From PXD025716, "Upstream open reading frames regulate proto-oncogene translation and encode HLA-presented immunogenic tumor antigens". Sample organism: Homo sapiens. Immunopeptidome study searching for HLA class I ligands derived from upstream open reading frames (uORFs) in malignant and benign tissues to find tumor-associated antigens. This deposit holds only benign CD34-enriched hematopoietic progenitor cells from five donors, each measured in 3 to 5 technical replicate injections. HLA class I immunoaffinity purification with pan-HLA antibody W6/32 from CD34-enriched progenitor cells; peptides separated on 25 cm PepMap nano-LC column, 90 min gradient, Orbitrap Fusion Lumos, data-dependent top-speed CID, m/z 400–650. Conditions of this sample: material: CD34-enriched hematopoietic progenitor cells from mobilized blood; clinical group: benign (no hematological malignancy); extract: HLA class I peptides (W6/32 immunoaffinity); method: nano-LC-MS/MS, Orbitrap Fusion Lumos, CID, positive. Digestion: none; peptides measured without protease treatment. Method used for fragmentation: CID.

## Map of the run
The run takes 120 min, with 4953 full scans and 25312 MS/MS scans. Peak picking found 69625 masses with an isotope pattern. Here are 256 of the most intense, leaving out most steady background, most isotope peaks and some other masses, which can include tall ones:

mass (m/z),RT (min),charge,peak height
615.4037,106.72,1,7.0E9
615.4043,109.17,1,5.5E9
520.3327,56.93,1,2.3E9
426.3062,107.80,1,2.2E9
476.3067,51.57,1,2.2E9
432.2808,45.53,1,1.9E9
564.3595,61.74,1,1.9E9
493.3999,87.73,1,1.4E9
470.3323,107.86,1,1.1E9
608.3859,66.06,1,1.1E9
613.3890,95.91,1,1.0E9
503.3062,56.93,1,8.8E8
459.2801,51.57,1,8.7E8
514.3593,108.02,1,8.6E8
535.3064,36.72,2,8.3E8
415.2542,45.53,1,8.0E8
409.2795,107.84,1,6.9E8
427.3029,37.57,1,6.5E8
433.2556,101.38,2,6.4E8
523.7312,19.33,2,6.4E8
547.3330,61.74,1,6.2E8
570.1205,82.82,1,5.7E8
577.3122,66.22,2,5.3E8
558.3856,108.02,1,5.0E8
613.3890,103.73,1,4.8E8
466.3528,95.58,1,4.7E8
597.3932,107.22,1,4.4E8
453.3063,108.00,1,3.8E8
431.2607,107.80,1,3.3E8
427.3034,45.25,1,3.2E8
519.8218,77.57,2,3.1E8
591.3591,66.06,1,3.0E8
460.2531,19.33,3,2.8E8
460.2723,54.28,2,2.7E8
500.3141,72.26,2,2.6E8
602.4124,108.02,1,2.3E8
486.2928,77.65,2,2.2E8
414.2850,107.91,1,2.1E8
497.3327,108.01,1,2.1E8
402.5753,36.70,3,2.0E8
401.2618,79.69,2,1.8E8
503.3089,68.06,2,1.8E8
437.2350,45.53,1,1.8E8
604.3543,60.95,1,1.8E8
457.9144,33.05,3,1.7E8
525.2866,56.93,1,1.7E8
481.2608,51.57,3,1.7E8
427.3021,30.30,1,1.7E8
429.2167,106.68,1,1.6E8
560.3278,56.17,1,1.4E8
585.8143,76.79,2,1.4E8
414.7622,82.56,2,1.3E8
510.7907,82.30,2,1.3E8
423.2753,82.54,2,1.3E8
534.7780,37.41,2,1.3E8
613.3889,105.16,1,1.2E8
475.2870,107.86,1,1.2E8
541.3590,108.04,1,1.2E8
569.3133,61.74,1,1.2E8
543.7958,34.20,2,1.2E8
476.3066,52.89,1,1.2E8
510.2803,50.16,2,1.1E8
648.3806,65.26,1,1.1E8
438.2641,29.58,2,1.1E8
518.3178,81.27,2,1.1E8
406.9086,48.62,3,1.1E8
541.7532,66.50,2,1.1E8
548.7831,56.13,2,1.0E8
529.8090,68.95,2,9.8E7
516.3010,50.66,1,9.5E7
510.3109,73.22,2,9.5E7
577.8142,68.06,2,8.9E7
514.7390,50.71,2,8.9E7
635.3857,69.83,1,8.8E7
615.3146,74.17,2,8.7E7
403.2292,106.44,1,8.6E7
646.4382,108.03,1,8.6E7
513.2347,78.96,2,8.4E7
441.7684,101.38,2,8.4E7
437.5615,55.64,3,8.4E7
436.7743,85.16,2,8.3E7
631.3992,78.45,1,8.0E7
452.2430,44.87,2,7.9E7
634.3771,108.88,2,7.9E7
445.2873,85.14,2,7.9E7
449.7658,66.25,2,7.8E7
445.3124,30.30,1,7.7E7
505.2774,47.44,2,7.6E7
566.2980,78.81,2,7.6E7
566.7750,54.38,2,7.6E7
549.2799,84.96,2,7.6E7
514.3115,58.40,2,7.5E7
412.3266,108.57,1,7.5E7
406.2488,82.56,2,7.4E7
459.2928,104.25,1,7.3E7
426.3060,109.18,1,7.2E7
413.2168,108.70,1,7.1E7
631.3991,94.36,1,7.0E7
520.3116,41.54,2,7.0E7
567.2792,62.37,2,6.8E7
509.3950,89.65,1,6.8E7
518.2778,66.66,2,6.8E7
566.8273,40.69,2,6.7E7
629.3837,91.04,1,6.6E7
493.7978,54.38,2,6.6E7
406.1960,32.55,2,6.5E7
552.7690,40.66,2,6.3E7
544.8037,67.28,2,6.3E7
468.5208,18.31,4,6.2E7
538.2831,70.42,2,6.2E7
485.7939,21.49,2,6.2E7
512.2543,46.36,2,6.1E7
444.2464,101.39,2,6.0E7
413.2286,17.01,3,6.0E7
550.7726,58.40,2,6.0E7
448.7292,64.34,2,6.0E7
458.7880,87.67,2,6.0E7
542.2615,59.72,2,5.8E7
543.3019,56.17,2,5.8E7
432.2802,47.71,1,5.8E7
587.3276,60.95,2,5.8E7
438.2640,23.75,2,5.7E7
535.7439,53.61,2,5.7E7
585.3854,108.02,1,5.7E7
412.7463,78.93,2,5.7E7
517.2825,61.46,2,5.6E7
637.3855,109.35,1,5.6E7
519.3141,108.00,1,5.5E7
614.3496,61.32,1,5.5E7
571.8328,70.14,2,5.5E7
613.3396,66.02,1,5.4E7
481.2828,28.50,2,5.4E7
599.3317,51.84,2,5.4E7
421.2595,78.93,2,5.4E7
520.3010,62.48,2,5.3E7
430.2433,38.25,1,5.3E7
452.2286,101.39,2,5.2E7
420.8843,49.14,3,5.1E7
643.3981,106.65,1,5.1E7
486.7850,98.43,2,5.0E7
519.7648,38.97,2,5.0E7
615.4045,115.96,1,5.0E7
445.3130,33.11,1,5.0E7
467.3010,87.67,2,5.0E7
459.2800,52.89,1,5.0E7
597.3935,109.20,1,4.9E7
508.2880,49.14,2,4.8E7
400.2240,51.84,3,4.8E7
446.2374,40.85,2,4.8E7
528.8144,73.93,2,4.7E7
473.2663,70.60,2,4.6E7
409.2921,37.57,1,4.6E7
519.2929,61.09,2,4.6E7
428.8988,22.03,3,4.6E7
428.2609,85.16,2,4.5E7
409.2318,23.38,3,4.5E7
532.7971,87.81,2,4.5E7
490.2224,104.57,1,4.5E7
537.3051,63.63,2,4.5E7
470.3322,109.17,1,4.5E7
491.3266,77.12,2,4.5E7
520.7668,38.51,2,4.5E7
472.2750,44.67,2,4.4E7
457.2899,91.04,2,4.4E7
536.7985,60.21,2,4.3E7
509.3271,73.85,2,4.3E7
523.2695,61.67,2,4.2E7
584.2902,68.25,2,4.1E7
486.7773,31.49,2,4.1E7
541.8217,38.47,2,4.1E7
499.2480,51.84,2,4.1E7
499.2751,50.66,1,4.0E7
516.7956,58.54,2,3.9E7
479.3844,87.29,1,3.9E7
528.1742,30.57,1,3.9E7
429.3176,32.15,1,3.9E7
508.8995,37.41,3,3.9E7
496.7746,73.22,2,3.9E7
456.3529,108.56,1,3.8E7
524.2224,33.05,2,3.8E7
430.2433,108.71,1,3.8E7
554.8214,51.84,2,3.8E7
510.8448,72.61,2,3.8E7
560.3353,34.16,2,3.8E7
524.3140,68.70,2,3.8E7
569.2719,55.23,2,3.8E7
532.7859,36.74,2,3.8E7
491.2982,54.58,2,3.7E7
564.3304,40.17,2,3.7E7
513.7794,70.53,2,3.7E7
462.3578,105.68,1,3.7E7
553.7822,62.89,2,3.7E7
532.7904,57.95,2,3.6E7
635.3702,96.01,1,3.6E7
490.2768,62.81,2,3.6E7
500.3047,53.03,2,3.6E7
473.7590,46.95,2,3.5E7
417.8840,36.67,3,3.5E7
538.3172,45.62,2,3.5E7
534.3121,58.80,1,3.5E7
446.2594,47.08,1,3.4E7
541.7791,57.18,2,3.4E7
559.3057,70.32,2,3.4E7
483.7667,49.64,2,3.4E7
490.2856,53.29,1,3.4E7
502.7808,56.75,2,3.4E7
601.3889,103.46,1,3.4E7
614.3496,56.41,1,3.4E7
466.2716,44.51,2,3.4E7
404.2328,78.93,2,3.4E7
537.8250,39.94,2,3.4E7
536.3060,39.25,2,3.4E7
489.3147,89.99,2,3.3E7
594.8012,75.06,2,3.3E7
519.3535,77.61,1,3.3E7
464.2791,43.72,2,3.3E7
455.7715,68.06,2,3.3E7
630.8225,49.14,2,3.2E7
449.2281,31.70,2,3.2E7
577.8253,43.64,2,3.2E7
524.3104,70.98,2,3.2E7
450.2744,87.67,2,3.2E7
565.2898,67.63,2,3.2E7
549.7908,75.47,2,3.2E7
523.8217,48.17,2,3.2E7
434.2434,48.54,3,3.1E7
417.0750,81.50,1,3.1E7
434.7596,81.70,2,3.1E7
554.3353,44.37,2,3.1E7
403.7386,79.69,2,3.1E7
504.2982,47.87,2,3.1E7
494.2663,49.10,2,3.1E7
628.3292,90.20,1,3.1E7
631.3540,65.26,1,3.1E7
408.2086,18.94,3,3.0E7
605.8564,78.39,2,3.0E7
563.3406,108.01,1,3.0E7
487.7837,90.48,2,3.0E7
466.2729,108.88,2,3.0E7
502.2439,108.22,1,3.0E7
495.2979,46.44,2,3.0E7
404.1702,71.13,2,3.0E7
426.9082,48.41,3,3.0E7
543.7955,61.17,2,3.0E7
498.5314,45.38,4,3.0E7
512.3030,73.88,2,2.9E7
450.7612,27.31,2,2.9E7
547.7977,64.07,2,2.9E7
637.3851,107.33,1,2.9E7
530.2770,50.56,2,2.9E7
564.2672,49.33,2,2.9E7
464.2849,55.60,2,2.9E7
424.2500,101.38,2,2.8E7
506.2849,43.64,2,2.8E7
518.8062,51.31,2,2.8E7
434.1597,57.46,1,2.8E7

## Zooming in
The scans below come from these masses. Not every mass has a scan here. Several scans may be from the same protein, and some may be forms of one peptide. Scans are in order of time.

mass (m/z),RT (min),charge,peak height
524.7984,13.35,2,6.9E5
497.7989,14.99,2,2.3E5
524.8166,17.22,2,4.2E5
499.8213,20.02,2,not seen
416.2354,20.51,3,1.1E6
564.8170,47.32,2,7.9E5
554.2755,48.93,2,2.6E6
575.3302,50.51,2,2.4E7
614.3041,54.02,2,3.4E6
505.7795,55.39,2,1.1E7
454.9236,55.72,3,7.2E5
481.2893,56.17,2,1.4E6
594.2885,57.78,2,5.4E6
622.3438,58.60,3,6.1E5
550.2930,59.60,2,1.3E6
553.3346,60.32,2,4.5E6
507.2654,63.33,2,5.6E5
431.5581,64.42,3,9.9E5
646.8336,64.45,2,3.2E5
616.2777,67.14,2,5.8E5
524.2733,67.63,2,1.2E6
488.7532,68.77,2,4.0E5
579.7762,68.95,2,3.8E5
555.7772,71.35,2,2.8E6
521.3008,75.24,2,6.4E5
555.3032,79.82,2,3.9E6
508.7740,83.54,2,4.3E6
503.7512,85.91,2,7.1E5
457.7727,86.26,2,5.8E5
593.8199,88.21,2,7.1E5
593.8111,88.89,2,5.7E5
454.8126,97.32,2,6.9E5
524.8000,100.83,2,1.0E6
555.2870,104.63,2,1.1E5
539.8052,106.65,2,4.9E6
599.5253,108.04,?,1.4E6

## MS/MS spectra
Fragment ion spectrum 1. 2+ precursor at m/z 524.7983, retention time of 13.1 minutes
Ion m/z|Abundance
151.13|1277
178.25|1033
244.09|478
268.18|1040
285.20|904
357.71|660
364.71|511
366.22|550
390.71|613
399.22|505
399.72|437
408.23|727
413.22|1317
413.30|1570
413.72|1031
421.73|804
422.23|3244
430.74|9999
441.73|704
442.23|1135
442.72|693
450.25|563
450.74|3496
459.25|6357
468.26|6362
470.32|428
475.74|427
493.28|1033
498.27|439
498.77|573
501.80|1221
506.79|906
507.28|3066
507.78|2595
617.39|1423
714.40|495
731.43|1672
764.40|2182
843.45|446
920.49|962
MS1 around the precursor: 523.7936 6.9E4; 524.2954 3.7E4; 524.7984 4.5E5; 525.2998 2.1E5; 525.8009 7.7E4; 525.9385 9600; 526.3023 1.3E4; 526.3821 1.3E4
ID: KRKGFNEGL (prob. 0.99)
Source protein: PC4 and SFRS1-interacting protein (PSIP1, O75475) (or a close relative)
Peak assignments: b(7)(2+) 430.74 | b(8)(2+) 459.25 | b(8)-17(2+) 450.74 | b(7)-17(2+) 422.23 | y(7) 764.40 | b(6) 731.43 | b(3) 413.30 | b(5) 617.39 | b(2)-17 268.18 | y(8) 920.49 | b(2) 285.20 | b(7)-18(2+) 421.73 | b(6)-17(2+) 357.71 | b(8)-18(2+) 450.25 | b(6)(2+) 366.22 | b(6)-17 714.40 | NE internal 244.09 | b(7)-17 843.45 | b(4) 470.32

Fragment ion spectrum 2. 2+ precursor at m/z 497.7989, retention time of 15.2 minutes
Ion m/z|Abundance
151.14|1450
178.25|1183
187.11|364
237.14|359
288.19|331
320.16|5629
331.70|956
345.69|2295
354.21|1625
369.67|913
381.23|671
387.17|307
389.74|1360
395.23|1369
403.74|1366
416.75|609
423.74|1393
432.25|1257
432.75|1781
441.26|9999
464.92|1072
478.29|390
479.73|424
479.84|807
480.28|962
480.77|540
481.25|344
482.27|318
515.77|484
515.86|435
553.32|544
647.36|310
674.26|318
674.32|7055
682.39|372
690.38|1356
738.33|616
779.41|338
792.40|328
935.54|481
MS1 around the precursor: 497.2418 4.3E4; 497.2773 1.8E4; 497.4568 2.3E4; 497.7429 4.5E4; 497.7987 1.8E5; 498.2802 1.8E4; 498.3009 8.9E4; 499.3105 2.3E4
ID: RRISGHVGI (prob. 0.99)
Source protein: tRNA (34-2'-O)-methyltransferase regulator WDR6 (WDR6, Q9NNW5)
Peak assignments: b(6)-17(2+) 345.69 | b(6)(2+) 354.21 | b(8)-17(2+) 423.74 | b(7)-17(2+) 395.23 | b(7)(2+) 403.74 | b(6)-17 690.38 | b(8)(2+) 432.25 | b(5)-17 553.32 | y(7) 682.39 | y(3) 288.19 | y(5) 482.27

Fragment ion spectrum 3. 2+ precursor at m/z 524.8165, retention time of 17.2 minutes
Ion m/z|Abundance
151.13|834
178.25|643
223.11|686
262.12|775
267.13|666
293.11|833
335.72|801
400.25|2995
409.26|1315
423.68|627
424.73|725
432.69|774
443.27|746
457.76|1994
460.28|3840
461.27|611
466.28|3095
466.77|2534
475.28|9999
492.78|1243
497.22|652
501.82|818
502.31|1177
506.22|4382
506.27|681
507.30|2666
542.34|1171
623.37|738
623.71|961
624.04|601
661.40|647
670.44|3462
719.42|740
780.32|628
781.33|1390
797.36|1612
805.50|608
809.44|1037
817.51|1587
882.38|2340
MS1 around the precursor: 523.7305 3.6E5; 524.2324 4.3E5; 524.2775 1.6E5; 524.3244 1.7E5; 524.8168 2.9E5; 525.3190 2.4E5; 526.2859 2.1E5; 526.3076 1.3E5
ID: SRAKVKFNV (prob. 0.99)
Source protein: Nucleolar protein 56 (NOP56, O00567)
Peak assignments: b(6) 670.44 | b(8)(2+) 466.28 | b(7)-18(2+) 400.25 | y(4) 507.30 | b(8)-17(2+) 457.76 | b(7) 817.51 | b(7)(2+) 409.26 | b(5) 542.34 | b(6)(2+) 335.72 | b(4) 443.27 | y(7) 805.50

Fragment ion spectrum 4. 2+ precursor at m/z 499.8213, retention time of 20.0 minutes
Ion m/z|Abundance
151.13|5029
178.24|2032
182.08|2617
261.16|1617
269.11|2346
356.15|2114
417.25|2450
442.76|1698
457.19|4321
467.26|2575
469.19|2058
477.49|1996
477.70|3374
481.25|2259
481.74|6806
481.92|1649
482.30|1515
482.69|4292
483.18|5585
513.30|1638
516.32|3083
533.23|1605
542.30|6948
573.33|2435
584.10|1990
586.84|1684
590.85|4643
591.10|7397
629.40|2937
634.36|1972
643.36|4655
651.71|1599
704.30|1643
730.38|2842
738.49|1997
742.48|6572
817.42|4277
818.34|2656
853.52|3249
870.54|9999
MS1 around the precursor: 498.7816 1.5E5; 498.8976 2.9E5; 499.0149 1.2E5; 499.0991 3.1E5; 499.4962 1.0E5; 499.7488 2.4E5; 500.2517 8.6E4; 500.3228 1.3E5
ID: KQLIVGVNK (prob. 0.99)
Source protein: Elongation factor 1-alpha 1 (EEF1A1, P68104) (or a close relative)
Peak assignments: y(8) 870.54 | y(7) 742.48 | y(8)-17 853.52 | y(5) 516.32 | y(6) 629.40 | y(4) 417.25 | b(7) 738.49 | y(2) 261.16
Looks chimeric with: SRNAITSSY/2 at m/z 499.75, with y(1) 182.08 | y(2) 269.11 | y(3) 356.15 | y(4) 457.19 | b(5) 542.30 | b(6) 643.36 | b(7) 730.38 | b(8) 817.42

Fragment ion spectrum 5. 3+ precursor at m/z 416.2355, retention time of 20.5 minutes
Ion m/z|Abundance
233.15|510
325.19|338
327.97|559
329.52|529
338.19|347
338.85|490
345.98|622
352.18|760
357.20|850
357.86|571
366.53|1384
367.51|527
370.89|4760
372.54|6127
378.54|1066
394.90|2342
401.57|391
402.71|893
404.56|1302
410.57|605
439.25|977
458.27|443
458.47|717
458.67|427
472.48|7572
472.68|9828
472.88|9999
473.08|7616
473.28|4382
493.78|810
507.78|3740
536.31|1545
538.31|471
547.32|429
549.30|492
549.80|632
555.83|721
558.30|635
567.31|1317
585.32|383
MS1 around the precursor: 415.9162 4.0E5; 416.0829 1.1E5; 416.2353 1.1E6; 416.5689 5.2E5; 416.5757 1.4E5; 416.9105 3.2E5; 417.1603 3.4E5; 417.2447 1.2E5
ID: RRWHLQHTL (prob. 0.90)
Source protein: Telomerase protein component 1 (TEP1, Q99973)
Peak assignments: b(7)(2+) 507.78 | b(6)(2+) 439.25 | b(8)(2+) 558.30 | b(8)-18(2+) isotope 549.80 | precursor-17(3+) 410.57 | y(2) 233.15 | b(8)-18(2+) 549.30

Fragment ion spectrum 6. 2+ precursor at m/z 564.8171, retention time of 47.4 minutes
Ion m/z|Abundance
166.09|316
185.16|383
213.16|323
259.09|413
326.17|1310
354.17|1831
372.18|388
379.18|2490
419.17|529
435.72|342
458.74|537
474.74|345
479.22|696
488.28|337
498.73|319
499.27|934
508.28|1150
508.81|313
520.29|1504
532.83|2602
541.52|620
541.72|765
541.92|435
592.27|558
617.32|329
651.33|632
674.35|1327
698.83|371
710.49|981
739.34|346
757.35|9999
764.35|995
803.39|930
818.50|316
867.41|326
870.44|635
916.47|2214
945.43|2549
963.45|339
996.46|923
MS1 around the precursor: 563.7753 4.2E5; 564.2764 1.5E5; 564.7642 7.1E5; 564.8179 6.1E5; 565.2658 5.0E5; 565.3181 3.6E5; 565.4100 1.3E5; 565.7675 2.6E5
ID: VILEGELERA (prob. 0.99)
Source protein: Tropomyosin alpha-4 chain (TPM4, P67936)
Peak assignments: y(8) 916.47 | b(9)(2+) 520.29 | y(6) 674.35 | y(7) 803.39 | y(8)(2+) 458.74 | a(2) 185.16 | y(4) 488.28 | y(5) 617.32 | b(2) 213.16

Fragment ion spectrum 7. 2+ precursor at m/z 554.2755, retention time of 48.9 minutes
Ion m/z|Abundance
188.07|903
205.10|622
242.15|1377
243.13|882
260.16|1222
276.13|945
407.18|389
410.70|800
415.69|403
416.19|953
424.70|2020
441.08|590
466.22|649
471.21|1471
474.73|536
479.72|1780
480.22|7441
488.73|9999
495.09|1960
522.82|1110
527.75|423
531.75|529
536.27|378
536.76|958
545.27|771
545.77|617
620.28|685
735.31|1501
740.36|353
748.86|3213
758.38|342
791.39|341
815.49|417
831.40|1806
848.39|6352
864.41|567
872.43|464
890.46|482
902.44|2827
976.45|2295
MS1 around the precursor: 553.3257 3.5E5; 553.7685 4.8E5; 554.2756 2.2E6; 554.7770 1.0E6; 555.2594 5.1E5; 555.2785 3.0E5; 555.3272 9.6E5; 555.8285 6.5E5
ID: SRFDNDLQL (prob. 0.99)
Source protein: Ankyrin repeat domain-containing protein 13A (ANKRD13A, Q8IZ07)
Peak assignments: b(8)(2+) 488.73 | b(8)-17(2+) 480.22 | b(7) 848.39 | b(8) 976.45 | b(7)(2+) 424.70 | b(8)-18(2+) 479.72 | b(6) 735.31 | y(2)-18 242.15 | y(2) 260.16 | b(7)-17(2+) 416.19 | y(2)-17 243.13 | precursor-18(2+) 545.27 | b(5) 620.28 | precursor-17(2+) 545.77 | y(7) 864.41 | b(7)-18(2+) 415.69

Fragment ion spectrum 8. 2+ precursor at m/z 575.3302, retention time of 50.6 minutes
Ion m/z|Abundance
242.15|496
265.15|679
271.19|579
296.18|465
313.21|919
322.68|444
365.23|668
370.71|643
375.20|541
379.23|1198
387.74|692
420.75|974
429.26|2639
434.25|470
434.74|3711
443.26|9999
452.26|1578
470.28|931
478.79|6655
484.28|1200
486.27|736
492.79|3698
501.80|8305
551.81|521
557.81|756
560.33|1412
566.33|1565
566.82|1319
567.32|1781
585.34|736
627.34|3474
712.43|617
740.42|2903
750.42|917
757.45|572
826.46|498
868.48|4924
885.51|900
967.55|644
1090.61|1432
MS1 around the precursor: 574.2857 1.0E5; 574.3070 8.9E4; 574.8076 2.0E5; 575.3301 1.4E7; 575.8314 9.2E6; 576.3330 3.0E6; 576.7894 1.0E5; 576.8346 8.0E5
ID: RRSPFLQVF (prob. 0.99)
Source protein: Protein transport protein Sec23B (SEC23B, Q15437)
Peak assignments: b(7)(2+) 443.26 | b(7)-17 868.48 | b(7)-17(2+) 434.74 | b(8)(2+) 492.79 | b(5)-17 627.34 | b(6)-17 740.42 | precursor-17(2+) isotope 567.32 | precursor-18(2+) 566.33 | precursor-17(2+) 566.82 | b(8)-17(2+) 484.28 | b(6)(2+) 379.23 | b(2) 313.21 | y(6) 750.42 | b(7) 885.51 | PFLQ internal 486.27 | PFLQV internal 585.34 | y(2) 265.15 | b(8)-17 967.55 | b(6)-17(2+) 370.71 | b(6) 757.45 | y(3)-18 375.20 | LQ internal 242.15 | b(7)-18(2+) 434.25 | b(2)-17 296.18 | b(5)(2+) 322.68

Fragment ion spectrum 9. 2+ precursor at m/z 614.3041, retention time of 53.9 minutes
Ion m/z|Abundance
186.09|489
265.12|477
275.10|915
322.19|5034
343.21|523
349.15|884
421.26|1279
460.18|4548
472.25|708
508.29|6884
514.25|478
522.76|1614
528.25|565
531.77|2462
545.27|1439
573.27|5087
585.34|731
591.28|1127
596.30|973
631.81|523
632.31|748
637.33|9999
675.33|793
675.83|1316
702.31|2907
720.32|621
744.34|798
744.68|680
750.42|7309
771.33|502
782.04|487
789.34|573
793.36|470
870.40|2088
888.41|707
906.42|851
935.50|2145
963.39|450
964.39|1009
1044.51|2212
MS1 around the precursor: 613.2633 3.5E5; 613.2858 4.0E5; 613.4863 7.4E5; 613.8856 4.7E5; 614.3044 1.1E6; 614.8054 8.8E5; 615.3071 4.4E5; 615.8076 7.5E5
ID: EYGQIESVRF (prob. 0.99)
Source protein: RNA-binding protein 34 (RBM34, P42696)
Peak assignments: y(5) 637.33 | y(6) 750.42 | y(4) 508.29 | b(5)-18 573.27 | y(2) 322.19 | b(4)-18 460.18 | b(6)-18 702.31 | b(9)(2+) 531.77 | b(9)-18 1044.51 | y(8) 935.50 | b(9)-18(2+) 522.76 | y(3) 421.26 | b(5) 591.28 | b(2)-18 275.10 | YGQ internal 349.15 | b(8) 906.42 | ESVR internal 472.25 | b(8)-18 888.41 | b(6) 720.32 | b(7)-18 789.34 | SVR internal 343.21 | GQ internal 186.09 | a(2) 265.12

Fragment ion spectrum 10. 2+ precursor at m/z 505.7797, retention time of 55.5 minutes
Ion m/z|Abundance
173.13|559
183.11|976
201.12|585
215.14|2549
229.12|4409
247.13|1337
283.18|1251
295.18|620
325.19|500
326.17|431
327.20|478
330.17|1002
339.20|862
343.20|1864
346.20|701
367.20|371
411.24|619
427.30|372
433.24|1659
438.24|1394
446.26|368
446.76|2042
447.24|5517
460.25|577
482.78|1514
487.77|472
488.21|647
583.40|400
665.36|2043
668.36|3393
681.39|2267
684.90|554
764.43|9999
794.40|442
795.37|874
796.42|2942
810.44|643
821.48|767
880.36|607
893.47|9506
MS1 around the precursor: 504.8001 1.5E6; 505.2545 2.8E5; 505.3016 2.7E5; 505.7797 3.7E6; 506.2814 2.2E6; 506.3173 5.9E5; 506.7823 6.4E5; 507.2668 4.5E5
ID: SLEPQIQPV (prob. 0.99)
Source protein: RNA-binding protein 34 (RBM34, P42696)
Peak assignments: b(8) 893.47 | b(6) 668.36 | b(7) 796.42 | y(2) 215.14 | y(6) 681.39 | y(3) 343.20 | b(3) 330.17 | b(2)-18 183.11 | PQI internal 339.20 | y(7) 810.44 | b(2) 201.12 | a(2) 173.13 | y(3)-18 325.19 | y(3)-17 326.17

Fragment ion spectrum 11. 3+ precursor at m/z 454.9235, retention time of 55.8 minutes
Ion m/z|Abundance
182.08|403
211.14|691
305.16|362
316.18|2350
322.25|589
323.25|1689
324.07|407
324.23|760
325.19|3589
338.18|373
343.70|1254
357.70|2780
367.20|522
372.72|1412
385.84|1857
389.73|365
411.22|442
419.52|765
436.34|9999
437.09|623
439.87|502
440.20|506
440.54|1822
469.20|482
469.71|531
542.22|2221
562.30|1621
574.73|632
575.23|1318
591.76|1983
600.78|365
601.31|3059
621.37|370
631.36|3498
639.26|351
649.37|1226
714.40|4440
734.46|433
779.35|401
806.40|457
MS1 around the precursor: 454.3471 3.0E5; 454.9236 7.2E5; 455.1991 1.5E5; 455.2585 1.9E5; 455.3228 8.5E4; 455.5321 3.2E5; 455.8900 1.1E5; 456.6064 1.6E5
ID: ARMLELPTIYR (prob. 0.90)
Source protein: CST complex subunit STN1 (STN1, Q9H668)
Peak assignments: b(6) 714.40 | y(5)(2+) 325.19 | y(5)-18 631.36 | b(5) 601.31 | b(6)(2+) 357.70 | y(5)-18(2+) 316.18 | y(6)-18(2+) 372.72 | y(5) 649.37 | y(2) 338.18

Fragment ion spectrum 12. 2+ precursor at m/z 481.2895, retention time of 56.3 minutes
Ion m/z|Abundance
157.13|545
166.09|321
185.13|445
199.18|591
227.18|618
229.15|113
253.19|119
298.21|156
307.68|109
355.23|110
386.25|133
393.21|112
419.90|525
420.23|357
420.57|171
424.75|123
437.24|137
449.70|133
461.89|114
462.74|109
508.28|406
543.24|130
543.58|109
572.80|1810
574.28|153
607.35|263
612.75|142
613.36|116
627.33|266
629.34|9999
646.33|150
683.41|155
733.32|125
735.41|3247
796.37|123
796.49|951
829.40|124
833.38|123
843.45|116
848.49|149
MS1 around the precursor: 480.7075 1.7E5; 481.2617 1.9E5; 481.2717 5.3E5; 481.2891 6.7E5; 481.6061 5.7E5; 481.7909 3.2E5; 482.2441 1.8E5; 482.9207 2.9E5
ID: IIQVSAALF (prob. 0.45) or ILGAEKALF (prob. 0.35)
The evidence is split between these peptides.
Peak assignments (top candidate): y(7) 735.41 | b(8) 796.49 | b(2) 227.18 | a(2) 199.18 | y(5) 508.28 | y(1) 166.09 | y(6) 607.35 | b(7) 683.41 | y(8) 848.49 | b(3) 355.23

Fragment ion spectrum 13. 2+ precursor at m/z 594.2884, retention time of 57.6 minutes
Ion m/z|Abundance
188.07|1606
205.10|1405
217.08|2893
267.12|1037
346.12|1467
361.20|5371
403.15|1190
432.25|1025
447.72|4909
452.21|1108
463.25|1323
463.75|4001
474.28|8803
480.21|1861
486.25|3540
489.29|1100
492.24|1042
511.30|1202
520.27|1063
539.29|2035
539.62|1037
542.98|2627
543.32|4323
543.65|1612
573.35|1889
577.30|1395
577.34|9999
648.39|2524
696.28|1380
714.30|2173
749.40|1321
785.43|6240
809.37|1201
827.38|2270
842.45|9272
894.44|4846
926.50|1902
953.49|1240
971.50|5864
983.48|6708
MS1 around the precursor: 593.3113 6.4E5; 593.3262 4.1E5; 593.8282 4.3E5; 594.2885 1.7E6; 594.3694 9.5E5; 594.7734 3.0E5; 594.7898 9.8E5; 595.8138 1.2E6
ID: SEEGPDVLRW (prob. 0.99)
Source protein: Protein transport protein Sec23B (SEC23B, Q15437)
Peak assignments: y(7) 842.45 | y(3) 474.28 | b(9) 983.48 | y(6) 785.43 | y(8) 971.50 | y(2) 361.20 | y(8)(2+) 486.25 | b(2) 217.08 | b(8) 827.38 | b(7) 714.30 | y(4) 573.35 | b(3) 346.12 | y(1) 205.10 | b(7)-18 696.28 | y(8)-18 953.49 | b(8)-18 809.37 | b(4) 403.15 | b(9)(2+) 492.24

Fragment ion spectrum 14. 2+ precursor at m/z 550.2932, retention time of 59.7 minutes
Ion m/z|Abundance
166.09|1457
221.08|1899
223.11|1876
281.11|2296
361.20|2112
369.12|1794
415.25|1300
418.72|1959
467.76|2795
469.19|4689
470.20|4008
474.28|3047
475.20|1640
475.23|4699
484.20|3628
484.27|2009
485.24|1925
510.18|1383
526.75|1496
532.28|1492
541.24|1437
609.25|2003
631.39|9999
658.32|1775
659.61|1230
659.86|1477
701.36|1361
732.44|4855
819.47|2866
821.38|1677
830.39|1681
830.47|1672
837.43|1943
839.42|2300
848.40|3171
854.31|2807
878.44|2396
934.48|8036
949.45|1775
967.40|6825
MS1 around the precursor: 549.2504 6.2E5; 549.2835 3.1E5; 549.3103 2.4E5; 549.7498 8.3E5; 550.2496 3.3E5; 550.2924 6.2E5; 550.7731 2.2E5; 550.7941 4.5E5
ID: IRTFITSDF (prob. 0.99)
Source protein: GMP synthase [glutamine-hydrolyzing] (GMPS, P49915)
Peak assignments: b(5) 631.39 | b(6) 732.44 | y(4) 469.19 | b(7) 819.47 | b(8)(2+) 467.76 | y(2) 281.11 | y(8)-17(2+) 485.24 | y(7) 830.39 | y(1) 166.09
Looks chimeric with: SYM[+15.9949]GHFDLL/2 at m/z 549.75, with y(6) 701.36 | y(7) 848.40 | b(7) 854.31 | b(8) 967.40

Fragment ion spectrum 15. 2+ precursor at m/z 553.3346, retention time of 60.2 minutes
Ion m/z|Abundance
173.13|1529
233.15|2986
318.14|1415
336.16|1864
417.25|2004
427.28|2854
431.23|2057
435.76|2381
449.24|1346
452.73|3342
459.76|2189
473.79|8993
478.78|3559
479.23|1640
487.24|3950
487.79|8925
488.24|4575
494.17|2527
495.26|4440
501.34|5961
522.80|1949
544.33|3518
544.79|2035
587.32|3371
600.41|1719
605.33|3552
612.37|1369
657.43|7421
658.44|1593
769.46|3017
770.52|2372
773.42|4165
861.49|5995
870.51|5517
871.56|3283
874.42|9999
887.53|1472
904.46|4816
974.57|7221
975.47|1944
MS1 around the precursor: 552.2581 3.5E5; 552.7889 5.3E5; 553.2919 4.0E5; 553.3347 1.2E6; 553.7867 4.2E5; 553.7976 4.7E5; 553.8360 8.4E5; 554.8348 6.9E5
ID: AYTLGVKQLI (prob. 0.99)
Source protein: Elongation factor 1-alpha 1 (EEF1A1, P68104) (or a close relative)
Peak assignments: b(9)(2+) 487.79 | y(6) 657.43 | b(9) 974.57 | b(8) 861.49 | y(4) 501.34 | b(9)-18(2+) 478.78 | b(6) 605.33 | precursor-18(2+) 544.33 | b(6)-18 587.32 | y(8) 871.56 | y(8)-18(2+) 427.28 | y(7) 770.52 | b(4)-18 431.23 | b(3) 336.16 | y(5) 600.41 | b(3)-18 318.14 | b(4) 449.24

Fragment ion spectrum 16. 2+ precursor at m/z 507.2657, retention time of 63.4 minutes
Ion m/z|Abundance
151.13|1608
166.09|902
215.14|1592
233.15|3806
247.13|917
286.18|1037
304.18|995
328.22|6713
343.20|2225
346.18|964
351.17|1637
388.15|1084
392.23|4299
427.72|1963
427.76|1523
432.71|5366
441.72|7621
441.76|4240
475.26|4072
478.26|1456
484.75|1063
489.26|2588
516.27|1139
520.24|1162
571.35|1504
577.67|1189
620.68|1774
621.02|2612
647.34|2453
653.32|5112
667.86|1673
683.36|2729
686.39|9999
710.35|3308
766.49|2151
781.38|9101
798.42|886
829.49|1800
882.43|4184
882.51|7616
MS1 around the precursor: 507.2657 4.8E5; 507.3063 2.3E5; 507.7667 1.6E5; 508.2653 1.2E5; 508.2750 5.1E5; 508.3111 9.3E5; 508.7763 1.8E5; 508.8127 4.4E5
ID: FRMAFGATL (prob. 0.99)
Source protein: Protein transport protein Sec23B (SEC23B, Q15437)
Peak assignments: b(7) 781.38 | b(8)(2+) 441.72 | b(8)-18(2+) 432.71 | b(5) 653.32 | b(8) 882.43 | y(2) 233.15 | b(6) 710.35 | y(4)-18 343.20 | y(2)-18 215.14 | y(3)-18 286.18 | b(2) 304.18

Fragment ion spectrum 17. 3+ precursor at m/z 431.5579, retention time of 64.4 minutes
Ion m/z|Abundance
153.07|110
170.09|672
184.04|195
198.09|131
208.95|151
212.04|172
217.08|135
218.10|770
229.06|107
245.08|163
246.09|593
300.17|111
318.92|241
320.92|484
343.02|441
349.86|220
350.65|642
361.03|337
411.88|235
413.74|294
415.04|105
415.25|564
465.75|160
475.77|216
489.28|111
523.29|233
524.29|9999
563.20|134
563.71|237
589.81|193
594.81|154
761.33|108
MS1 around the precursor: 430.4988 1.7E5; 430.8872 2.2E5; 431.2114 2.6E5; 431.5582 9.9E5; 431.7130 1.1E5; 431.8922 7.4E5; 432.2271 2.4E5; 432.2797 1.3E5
ID: NMPWFKGWKV (prob. 0.90)
Source protein: Elongation factor 1-alpha 1 (EEF1A1, P68104) (or a close relative)
Peak assignments: y(8)(2+) 524.29 | a(2) 218.10 | b(2) 246.09 | y(8)(3+) 349.86 | y(7)(2+) 475.77 | y(9)(2+) 589.81 | y(4) 489.28 | b(2)-17 229.06

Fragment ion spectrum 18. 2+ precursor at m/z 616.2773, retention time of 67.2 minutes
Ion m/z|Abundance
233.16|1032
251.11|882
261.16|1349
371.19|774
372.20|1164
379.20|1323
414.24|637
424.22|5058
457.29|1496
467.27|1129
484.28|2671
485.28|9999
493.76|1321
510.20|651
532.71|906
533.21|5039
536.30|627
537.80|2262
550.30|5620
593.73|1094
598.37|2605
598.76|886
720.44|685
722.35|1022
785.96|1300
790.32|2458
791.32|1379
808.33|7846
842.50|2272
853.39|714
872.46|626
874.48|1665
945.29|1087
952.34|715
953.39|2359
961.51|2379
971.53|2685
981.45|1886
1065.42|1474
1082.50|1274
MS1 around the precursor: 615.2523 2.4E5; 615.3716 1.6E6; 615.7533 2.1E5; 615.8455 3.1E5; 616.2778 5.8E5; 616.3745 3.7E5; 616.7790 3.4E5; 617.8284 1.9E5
ID: FIYPSNMQTM (prob. 0.99)
Source protein: FMR1-interacting protein NUFIP2 (NUFIP2, Q7Z417)
Peak assignments: y(7) 808.33 | b(3) 424.22 | y(7)-18 790.32 | y(8)-18 953.39 | b(8) 981.45 | b(2) 261.16 | b(9) 1082.50 | a(2) 233.16 | b(6) 722.35 | y(2) 251.11 | b(7) 853.39 | y(4) 510.20

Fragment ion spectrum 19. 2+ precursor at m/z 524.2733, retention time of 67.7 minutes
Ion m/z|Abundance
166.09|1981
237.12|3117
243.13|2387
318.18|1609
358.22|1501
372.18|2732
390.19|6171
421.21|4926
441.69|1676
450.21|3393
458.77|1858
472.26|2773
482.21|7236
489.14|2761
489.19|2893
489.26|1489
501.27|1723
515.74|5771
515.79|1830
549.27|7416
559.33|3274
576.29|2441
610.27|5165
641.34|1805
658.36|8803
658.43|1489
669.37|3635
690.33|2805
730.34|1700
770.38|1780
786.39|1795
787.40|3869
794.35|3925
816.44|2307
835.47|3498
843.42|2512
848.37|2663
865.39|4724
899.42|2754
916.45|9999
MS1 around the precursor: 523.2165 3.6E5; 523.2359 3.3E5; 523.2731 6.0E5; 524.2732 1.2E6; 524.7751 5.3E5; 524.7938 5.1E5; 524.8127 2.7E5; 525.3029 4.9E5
ID: IMLNSVEEI (prob. 0.99)
Source protein: Protein THEMIS (THEMIS, Q8N1K5)
Peak assignments: b(8) 916.45 | b(6) 658.36 | y(3) 390.19 | b(7) 787.40 | y(6) 690.33 | b(4) 472.26 | b(8)-17 899.42 | y(3)-18 372.18 | y(5) 576.29 | y(2)-18 243.13 | y(7)-17 786.39 | b(7)-17 770.38 | b(3) 358.22 | y(4) 489.26

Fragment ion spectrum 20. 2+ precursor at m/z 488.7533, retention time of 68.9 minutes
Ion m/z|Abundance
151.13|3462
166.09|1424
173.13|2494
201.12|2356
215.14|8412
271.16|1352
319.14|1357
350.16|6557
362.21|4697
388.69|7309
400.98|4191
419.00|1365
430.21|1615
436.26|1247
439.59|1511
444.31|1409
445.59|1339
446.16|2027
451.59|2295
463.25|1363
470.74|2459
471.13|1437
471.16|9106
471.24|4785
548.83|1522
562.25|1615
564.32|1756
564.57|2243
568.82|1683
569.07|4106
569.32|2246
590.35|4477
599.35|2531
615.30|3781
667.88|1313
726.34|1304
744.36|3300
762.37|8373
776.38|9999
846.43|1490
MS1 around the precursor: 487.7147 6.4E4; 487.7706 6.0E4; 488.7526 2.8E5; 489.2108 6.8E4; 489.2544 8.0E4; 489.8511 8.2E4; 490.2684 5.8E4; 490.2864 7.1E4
ID: SLPDTTFPV (prob. 0.99)
Source protein: Olfactomedin-4 (OLFM4, Q6UX06)
Peak assignments: y(7) 776.38 | y(2) 215.14 | b(7) 762.37 | y(3) 362.21 | b(6) 615.30 | b(7)-18 744.36 | a(2) 173.13 | b(2) 201.12 | PDTTF internal 562.25

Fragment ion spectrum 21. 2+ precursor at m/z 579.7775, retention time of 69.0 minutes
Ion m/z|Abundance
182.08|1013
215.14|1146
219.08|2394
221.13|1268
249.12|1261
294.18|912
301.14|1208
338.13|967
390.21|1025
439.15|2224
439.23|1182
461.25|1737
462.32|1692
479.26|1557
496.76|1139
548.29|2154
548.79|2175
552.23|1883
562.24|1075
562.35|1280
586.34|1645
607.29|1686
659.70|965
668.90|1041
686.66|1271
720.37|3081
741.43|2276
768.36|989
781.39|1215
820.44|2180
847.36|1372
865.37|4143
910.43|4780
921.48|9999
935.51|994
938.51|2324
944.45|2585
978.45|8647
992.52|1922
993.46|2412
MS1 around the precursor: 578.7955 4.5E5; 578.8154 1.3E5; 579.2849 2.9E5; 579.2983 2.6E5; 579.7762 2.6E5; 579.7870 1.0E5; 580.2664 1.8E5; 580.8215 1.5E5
ID: TFEDSVWKF (prob. 0.99)
Source protein: ATP-dependent RNA helicase DDX19A (DDX19A, Q9NUU7) (or a close relative)
Peak assignments: y(7) 910.43 | b(7) 865.37 | b(8) 993.46 | b(7)-18 847.36 | a(2) 221.13 | b(2) 249.12 | y(6) 781.39 | y(2) 294.18

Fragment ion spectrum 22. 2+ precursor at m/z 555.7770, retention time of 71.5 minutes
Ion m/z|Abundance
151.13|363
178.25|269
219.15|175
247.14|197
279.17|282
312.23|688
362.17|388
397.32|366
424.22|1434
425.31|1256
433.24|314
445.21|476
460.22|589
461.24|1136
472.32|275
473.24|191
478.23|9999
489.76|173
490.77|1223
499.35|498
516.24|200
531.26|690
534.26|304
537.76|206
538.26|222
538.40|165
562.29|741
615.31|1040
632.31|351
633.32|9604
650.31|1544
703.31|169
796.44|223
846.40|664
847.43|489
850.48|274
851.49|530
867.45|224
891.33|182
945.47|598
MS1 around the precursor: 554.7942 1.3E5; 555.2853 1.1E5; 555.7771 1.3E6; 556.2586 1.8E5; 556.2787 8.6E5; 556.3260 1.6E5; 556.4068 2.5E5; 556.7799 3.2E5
ID: VFDVTAPNTF (prob. 0.99)
Source protein: Ras-related protein Rab-7a (RAB7A, P51149)
Peak assignments: y(4) 478.23 | b(6) 633.32 | y(6) 650.31 | b(4) 461.24 | b(6)-18 615.31 | b(5) 562.29 | y(5)-18 531.26 | y(8)-18 846.40 | b(9) 945.47 | y(4)-18 460.22 | b(3) 362.17 | y(6)-18 632.31 | a(4) 433.24 | b(2) 247.14 | a(2) 219.15

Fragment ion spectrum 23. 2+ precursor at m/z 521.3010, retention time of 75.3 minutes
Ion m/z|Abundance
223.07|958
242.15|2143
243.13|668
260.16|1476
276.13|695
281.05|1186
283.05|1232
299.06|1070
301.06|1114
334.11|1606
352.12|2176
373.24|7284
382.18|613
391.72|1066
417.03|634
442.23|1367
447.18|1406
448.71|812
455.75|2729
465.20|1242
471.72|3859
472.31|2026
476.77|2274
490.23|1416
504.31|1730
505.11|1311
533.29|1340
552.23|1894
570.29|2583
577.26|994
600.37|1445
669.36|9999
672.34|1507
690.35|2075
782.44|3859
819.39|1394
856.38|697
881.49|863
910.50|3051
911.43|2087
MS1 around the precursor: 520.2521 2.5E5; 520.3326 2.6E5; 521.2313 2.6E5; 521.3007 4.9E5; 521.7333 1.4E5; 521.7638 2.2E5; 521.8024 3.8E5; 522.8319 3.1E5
ID: AELQQVLQL (prob. 0.99)
Source protein: Ankyrin repeat domain-containing protein 13A (ANKRD13A, Q8IZ07)
Peak assignments: b(6) 669.36 | y(3) 373.24 | b(7) 782.44 | b(8) 910.50 | b(5) 570.29 | y(2)-18 242.15 | y(4) 472.31 | y(2) 260.16 | y(5) 600.37 | b(4) 442.23 | y(2)-17 243.13

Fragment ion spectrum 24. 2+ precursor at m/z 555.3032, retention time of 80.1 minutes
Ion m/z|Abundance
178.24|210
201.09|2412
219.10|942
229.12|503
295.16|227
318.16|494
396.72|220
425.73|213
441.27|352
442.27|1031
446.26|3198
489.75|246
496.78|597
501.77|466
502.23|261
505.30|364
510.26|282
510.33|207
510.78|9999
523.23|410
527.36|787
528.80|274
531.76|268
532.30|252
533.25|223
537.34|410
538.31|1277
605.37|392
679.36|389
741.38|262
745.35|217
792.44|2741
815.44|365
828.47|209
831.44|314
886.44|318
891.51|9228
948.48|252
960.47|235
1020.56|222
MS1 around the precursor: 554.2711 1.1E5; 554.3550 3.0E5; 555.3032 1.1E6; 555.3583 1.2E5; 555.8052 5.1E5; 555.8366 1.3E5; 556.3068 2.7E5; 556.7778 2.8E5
ID: RLFDFLVEA (prob. 0.99)
Source protein: Unconventional myosin-If (MYO1F, O00160)
Peak assignments: b(8)(2+) 510.78 | b(7) 891.51 | b(7)(2+) 446.26 | b(6) 792.44 | y(2)-18 201.09 | y(2) 219.10 | VE internal 229.12 | y(3) 318.16 | b(8)-18(2+) 501.77 | b(5) 679.36 | b(8) 1020.56 | b(6)(2+) 396.72

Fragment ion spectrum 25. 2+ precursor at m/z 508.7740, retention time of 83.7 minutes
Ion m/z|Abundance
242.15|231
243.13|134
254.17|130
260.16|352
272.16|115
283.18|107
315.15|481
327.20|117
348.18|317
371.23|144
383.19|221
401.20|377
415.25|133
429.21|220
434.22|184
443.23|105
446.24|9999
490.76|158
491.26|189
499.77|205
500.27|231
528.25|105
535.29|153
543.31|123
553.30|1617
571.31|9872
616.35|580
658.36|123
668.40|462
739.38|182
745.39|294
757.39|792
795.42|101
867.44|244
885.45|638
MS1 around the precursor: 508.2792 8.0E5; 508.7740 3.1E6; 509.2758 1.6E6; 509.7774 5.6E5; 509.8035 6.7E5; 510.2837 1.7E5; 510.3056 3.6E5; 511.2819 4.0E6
ID: GLTEGIWQL (prob. 0.98)
Source protein: BRCA1-A complex subunit RAP80 (UIMC1, Q96RL1)
Peak assignments: y(3) 446.24 | b(6) 571.31 | b(6)-18 553.30 | b(7) 757.39 | b(8) 885.45 | y(5) 616.35 | WQ internal 315.15 | b(4) 401.20 | y(2) 260.16 | y(6) 745.39 | b(8)-18 867.44 | y(2)-18 242.15 | precursor-18(2+) isotope 500.27 | b(4)-18 383.19 | y(3)-17 429.21 | precursor-18(2+) 499.77 | b(7)-18 739.38 | y(2)-17 243.13 | a(6) 543.31 | b(3) 272.16

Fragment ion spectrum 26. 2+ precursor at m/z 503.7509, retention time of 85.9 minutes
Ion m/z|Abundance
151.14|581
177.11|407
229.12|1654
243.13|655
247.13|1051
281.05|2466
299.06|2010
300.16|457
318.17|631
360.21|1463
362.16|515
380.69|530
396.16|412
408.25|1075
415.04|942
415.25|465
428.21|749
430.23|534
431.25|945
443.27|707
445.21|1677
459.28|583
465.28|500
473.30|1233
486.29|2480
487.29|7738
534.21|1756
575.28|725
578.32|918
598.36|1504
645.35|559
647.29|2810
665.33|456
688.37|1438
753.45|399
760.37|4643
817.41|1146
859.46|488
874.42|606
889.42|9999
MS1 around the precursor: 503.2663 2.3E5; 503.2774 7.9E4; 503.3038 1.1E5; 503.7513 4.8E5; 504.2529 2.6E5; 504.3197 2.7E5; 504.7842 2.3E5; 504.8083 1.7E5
ID: MMVGDLLEV (prob. 0.99)
Source protein: Lysine-specific demethylase 5A (KDM5A, P29375)
Peak assignments: b(8) 889.42 | b(7) 760.37 | b(6) 647.29 | b(5) 534.21 | y(2)-18 229.12 | y(3) 360.21 | y(4) 473.30 | y(2) 247.13 | LE internal 243.13 | y(6) 645.35 | b(3) 362.16

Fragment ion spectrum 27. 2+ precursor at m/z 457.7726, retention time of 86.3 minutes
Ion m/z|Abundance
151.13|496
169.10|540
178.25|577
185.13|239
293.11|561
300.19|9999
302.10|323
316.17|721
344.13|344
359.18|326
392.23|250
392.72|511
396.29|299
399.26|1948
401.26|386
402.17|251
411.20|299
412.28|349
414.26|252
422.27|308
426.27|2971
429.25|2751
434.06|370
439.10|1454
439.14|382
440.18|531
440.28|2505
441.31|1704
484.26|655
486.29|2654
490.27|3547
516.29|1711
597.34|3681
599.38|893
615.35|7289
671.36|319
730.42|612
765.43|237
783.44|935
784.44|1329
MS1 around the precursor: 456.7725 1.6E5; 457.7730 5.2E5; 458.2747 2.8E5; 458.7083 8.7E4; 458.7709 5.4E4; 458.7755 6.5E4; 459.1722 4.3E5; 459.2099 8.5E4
ID: ALMISVPAL (prob. 0.99)
Source protein: Protrudin (ZFYVE27, Q5T4F4)
Peak assignments: y(3) 300.19 | b(6) 615.35 | b(6)-18 597.34 | b(4) 429.25 | y(5) 486.29 | y(4) 399.26 | b(5) 516.29 | b(8) 783.44 | y(6) 599.38 | b(3) 316.17 | y(7) 730.42 | PA internal 169.10 | a(4) 401.26 | b(2) 185.13 | b(8)-18 765.43

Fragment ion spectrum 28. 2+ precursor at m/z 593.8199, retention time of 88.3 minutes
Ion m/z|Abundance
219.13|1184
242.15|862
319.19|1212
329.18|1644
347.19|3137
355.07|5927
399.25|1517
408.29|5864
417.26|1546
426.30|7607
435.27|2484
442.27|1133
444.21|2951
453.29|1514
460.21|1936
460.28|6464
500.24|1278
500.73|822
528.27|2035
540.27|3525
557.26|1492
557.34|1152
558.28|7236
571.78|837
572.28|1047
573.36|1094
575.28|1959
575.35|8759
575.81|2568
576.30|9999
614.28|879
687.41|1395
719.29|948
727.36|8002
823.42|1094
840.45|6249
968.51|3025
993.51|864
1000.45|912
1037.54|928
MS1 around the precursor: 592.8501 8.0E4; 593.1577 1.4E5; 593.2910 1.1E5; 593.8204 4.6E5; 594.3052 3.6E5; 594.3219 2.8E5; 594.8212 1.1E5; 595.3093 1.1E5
ID: EELQNLIQSL (prob. 0.99)
Source protein: COMM domain-containing protein 8 (COMMD8, Q9NX08)
Peak assignments: b(6) 727.36 | y(4) 460.28 | b(7) 840.45 | y(3) 347.19 | b(8) 968.51 | y(3)-18 329.18 | y(6) 687.41 | b(4) 500.24 | y(2) 219.13 | y(4)-18 442.27 | y(5) 573.36 | b(7)-17 823.42 | b(9)-18 1037.54 | b(5) 614.28

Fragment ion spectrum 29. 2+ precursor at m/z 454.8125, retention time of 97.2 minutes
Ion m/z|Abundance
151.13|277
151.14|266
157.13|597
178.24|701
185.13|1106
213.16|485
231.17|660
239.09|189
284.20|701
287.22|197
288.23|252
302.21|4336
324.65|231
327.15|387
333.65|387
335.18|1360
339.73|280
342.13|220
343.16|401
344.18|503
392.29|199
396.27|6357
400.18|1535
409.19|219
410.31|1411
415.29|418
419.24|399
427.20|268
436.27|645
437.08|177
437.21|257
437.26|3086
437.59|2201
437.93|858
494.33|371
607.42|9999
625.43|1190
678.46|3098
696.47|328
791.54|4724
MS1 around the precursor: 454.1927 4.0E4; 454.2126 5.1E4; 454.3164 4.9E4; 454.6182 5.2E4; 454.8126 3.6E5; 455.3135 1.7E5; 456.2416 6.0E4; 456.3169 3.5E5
ID: VLAPLIALV (prob. 0.99)
Source protein: Thioredoxin-related transmembrane protein 2 (TMX2, Q9Y320)
Peak assignments: b(6) 607.42 | b(8) 791.54 | y(3) 302.21 | b(7) 678.46 | y(6) 625.43 | LA internal 185.13 | b(3) 284.20 | y(2) 231.17 | LA-28 internal 157.13 | b(2) 213.16 | y(4) 415.29 | b(5) 494.33 | y(7) 696.47

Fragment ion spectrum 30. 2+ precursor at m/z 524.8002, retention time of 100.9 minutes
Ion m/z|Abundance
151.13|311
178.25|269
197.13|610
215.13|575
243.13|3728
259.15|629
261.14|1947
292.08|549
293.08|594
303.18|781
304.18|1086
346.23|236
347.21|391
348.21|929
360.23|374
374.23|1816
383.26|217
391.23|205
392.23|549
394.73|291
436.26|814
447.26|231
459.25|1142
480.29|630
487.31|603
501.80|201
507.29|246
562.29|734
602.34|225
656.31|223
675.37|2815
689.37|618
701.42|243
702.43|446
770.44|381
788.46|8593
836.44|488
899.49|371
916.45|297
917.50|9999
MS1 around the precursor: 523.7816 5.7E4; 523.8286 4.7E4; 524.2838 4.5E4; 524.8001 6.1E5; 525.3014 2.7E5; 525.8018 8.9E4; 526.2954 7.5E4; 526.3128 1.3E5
ID: VLFSDLIEL (prob. 0.99)
Source protein: Unconventional myosin-If (MYO1F, O00160)
Peak assignments: b(8) 917.50 | b(7) 788.46 | y(2)-18 243.13 | b(6) 675.37 | y(2) 261.14 | y(3) 374.23 | b(5) 562.29 | y(6) 689.37 | y(4) 487.31 | y(7) 836.44 | b(7)-18 770.44 | b(3) 360.23 | b(8)-18 899.49 | b(4) 447.26 | y(5) 602.34

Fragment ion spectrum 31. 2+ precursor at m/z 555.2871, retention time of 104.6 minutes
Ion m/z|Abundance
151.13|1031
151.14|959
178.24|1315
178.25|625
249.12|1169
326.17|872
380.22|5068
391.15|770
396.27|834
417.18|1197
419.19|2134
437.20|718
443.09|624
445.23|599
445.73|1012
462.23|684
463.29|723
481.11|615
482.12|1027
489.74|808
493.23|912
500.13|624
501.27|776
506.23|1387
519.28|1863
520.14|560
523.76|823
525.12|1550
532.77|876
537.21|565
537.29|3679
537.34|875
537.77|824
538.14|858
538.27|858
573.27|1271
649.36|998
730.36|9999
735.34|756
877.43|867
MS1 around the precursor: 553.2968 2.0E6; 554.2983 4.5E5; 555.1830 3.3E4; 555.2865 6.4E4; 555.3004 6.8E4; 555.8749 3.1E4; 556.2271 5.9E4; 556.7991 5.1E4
ID: WFDPAIFTI (prob. 0.80)
Source protein: GMP synthase [glutamine-hydrolyzing] (GMPS, P49915), if the peptide is right
Peak assignments: b(6) 730.36 | y(3) 380.22 | b(7) 877.43

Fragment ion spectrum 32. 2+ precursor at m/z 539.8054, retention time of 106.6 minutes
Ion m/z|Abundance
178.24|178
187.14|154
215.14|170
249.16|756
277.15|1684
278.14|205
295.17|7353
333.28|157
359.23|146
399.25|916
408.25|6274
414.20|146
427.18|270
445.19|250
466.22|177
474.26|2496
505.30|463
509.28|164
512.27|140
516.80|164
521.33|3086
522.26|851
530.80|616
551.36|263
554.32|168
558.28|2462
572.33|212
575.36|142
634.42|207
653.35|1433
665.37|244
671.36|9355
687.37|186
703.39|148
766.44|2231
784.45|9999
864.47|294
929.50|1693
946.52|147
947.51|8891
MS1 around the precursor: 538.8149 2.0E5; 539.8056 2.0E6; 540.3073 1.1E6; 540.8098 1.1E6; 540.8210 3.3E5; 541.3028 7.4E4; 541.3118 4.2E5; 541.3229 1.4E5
ID: TLDDLLLYI (prob. 0.99)
Source protein: Olfactomedin-4 (OLFM4, Q6UX06)
Peak assignments: b(7) 784.45 | b(6) 671.36 | b(8) 947.51 | y(2) 295.17 | y(3) 408.25 | y(4) 521.33 | b(5) 558.28 | b(7)-18 766.44 | b(8)-18 929.50 | y(2)-18 277.15 | b(6)-18 653.35 | precursor-18(2+) 530.80 | y(7) 864.47 | b(4)-18 427.18 | b(4) 445.19 | y(5) 634.42 | b(2) 215.14 | a(2) 187.14

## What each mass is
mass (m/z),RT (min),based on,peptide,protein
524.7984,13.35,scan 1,KRKGFNEGL,PSIP1 (or a close relative)
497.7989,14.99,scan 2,RRISGHVGI,WDR6
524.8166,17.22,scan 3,SRAKVKFNV,NOP56
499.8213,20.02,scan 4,KQLIVGVNK,EEF1A1 (or a close relative)
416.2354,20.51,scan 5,RRWHLQHTL,TEP1
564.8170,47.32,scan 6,VILEGELERA,TPM4
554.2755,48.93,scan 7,SRFDNDLQL,ANKRD13A
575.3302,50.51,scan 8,RRSPFLQVF,SEC23B
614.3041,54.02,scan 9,EYGQIESVRF,RBM34
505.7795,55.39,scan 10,SLEPQIQPV,RBM34
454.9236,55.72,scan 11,ARMLELPTIYR,STN1
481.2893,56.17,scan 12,IIQVSAALF (only a guess),-
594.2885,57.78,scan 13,SEEGPDVLRW,SEC23B
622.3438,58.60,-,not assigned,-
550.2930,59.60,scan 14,IRTFITSDF,GMPS
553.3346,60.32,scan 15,AYTLGVKQLI,EEF1A1 (or a close relative)
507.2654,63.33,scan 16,FRMAFGATL,SEC23B
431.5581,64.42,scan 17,NMPWFKGWKV,EEF1A1 (or a close relative)
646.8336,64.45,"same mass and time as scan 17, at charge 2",NMPWFKGWKV,EEF1A1 (or a close relative)
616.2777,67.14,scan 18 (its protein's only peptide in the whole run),FIYPSNMQTM,NUFIP2 (rests on one peptide)
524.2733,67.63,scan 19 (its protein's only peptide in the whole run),IMLNSVEEI,THEMIS (rests on one peptide)
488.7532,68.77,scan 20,SLPDTTFPV,OLFM4
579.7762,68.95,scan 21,TFEDSVWKF,DDX19A (or a close relative)
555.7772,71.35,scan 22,VFDVTAPNTF,RAB7A
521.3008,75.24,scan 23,AELQQVLQL,ANKRD13A
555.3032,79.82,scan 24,RLFDFLVEA,MYO1F
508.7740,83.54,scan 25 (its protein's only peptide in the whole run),GLTEGIWQL,UIMC1 (rests on one peptide)
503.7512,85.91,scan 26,MMVGDLLEV,KDM5A
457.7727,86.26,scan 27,ALMISVPAL,ZFYVE27
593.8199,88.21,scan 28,EELQNLIQSL,COMMD8
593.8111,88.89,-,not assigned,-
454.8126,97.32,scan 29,VLAPLIALV,TMX2
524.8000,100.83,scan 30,VLFSDLIEL,MYO1F
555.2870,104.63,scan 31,WFDPAIFTI (uncertain),"GMPS, if the peptide is right"
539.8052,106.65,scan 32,TLDDLLLYI,OLFM4
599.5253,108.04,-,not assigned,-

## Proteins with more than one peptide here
- Scans 4, 15 and 17: 3 peptides of Elongation factor 1-alpha 1 (EEF1A1, P68104). These scans cover residues 140-154 and 207-216 of its 462 residues. Each could also come from a close relative.
- Scans 7 and 23: 2 peptides of Ankyrin repeat domain-containing protein 13A (ANKRD13A, Q8IZ07). These scans cover residues 548-556 and 577-585 of its 590 residues.
- Scans 8, 13 and 16: 3 peptides of Protein transport protein Sec23B (SEC23B, Q15437). These scans cover residues 400-408, 538-547 and 587-595 of its 767 residues.
- Scans 9 and 10: 2 peptides of RNA-binding protein 34 (RBM34, P42696). These scans cover residues 62-70 and 207-216 of its 430 residues.
- Scans 20 and 32: 2 peptides of Olfactomedin-4 (OLFM4, Q6UX06). These scans cover residues 88-96 and 308-316 of its 510 residues.
- Scans 24 and 30: 2 peptides of Unconventional myosin-If (MYO1F, O00160). These scans cover residues 360-368 and 523-531 of its 1098 residues.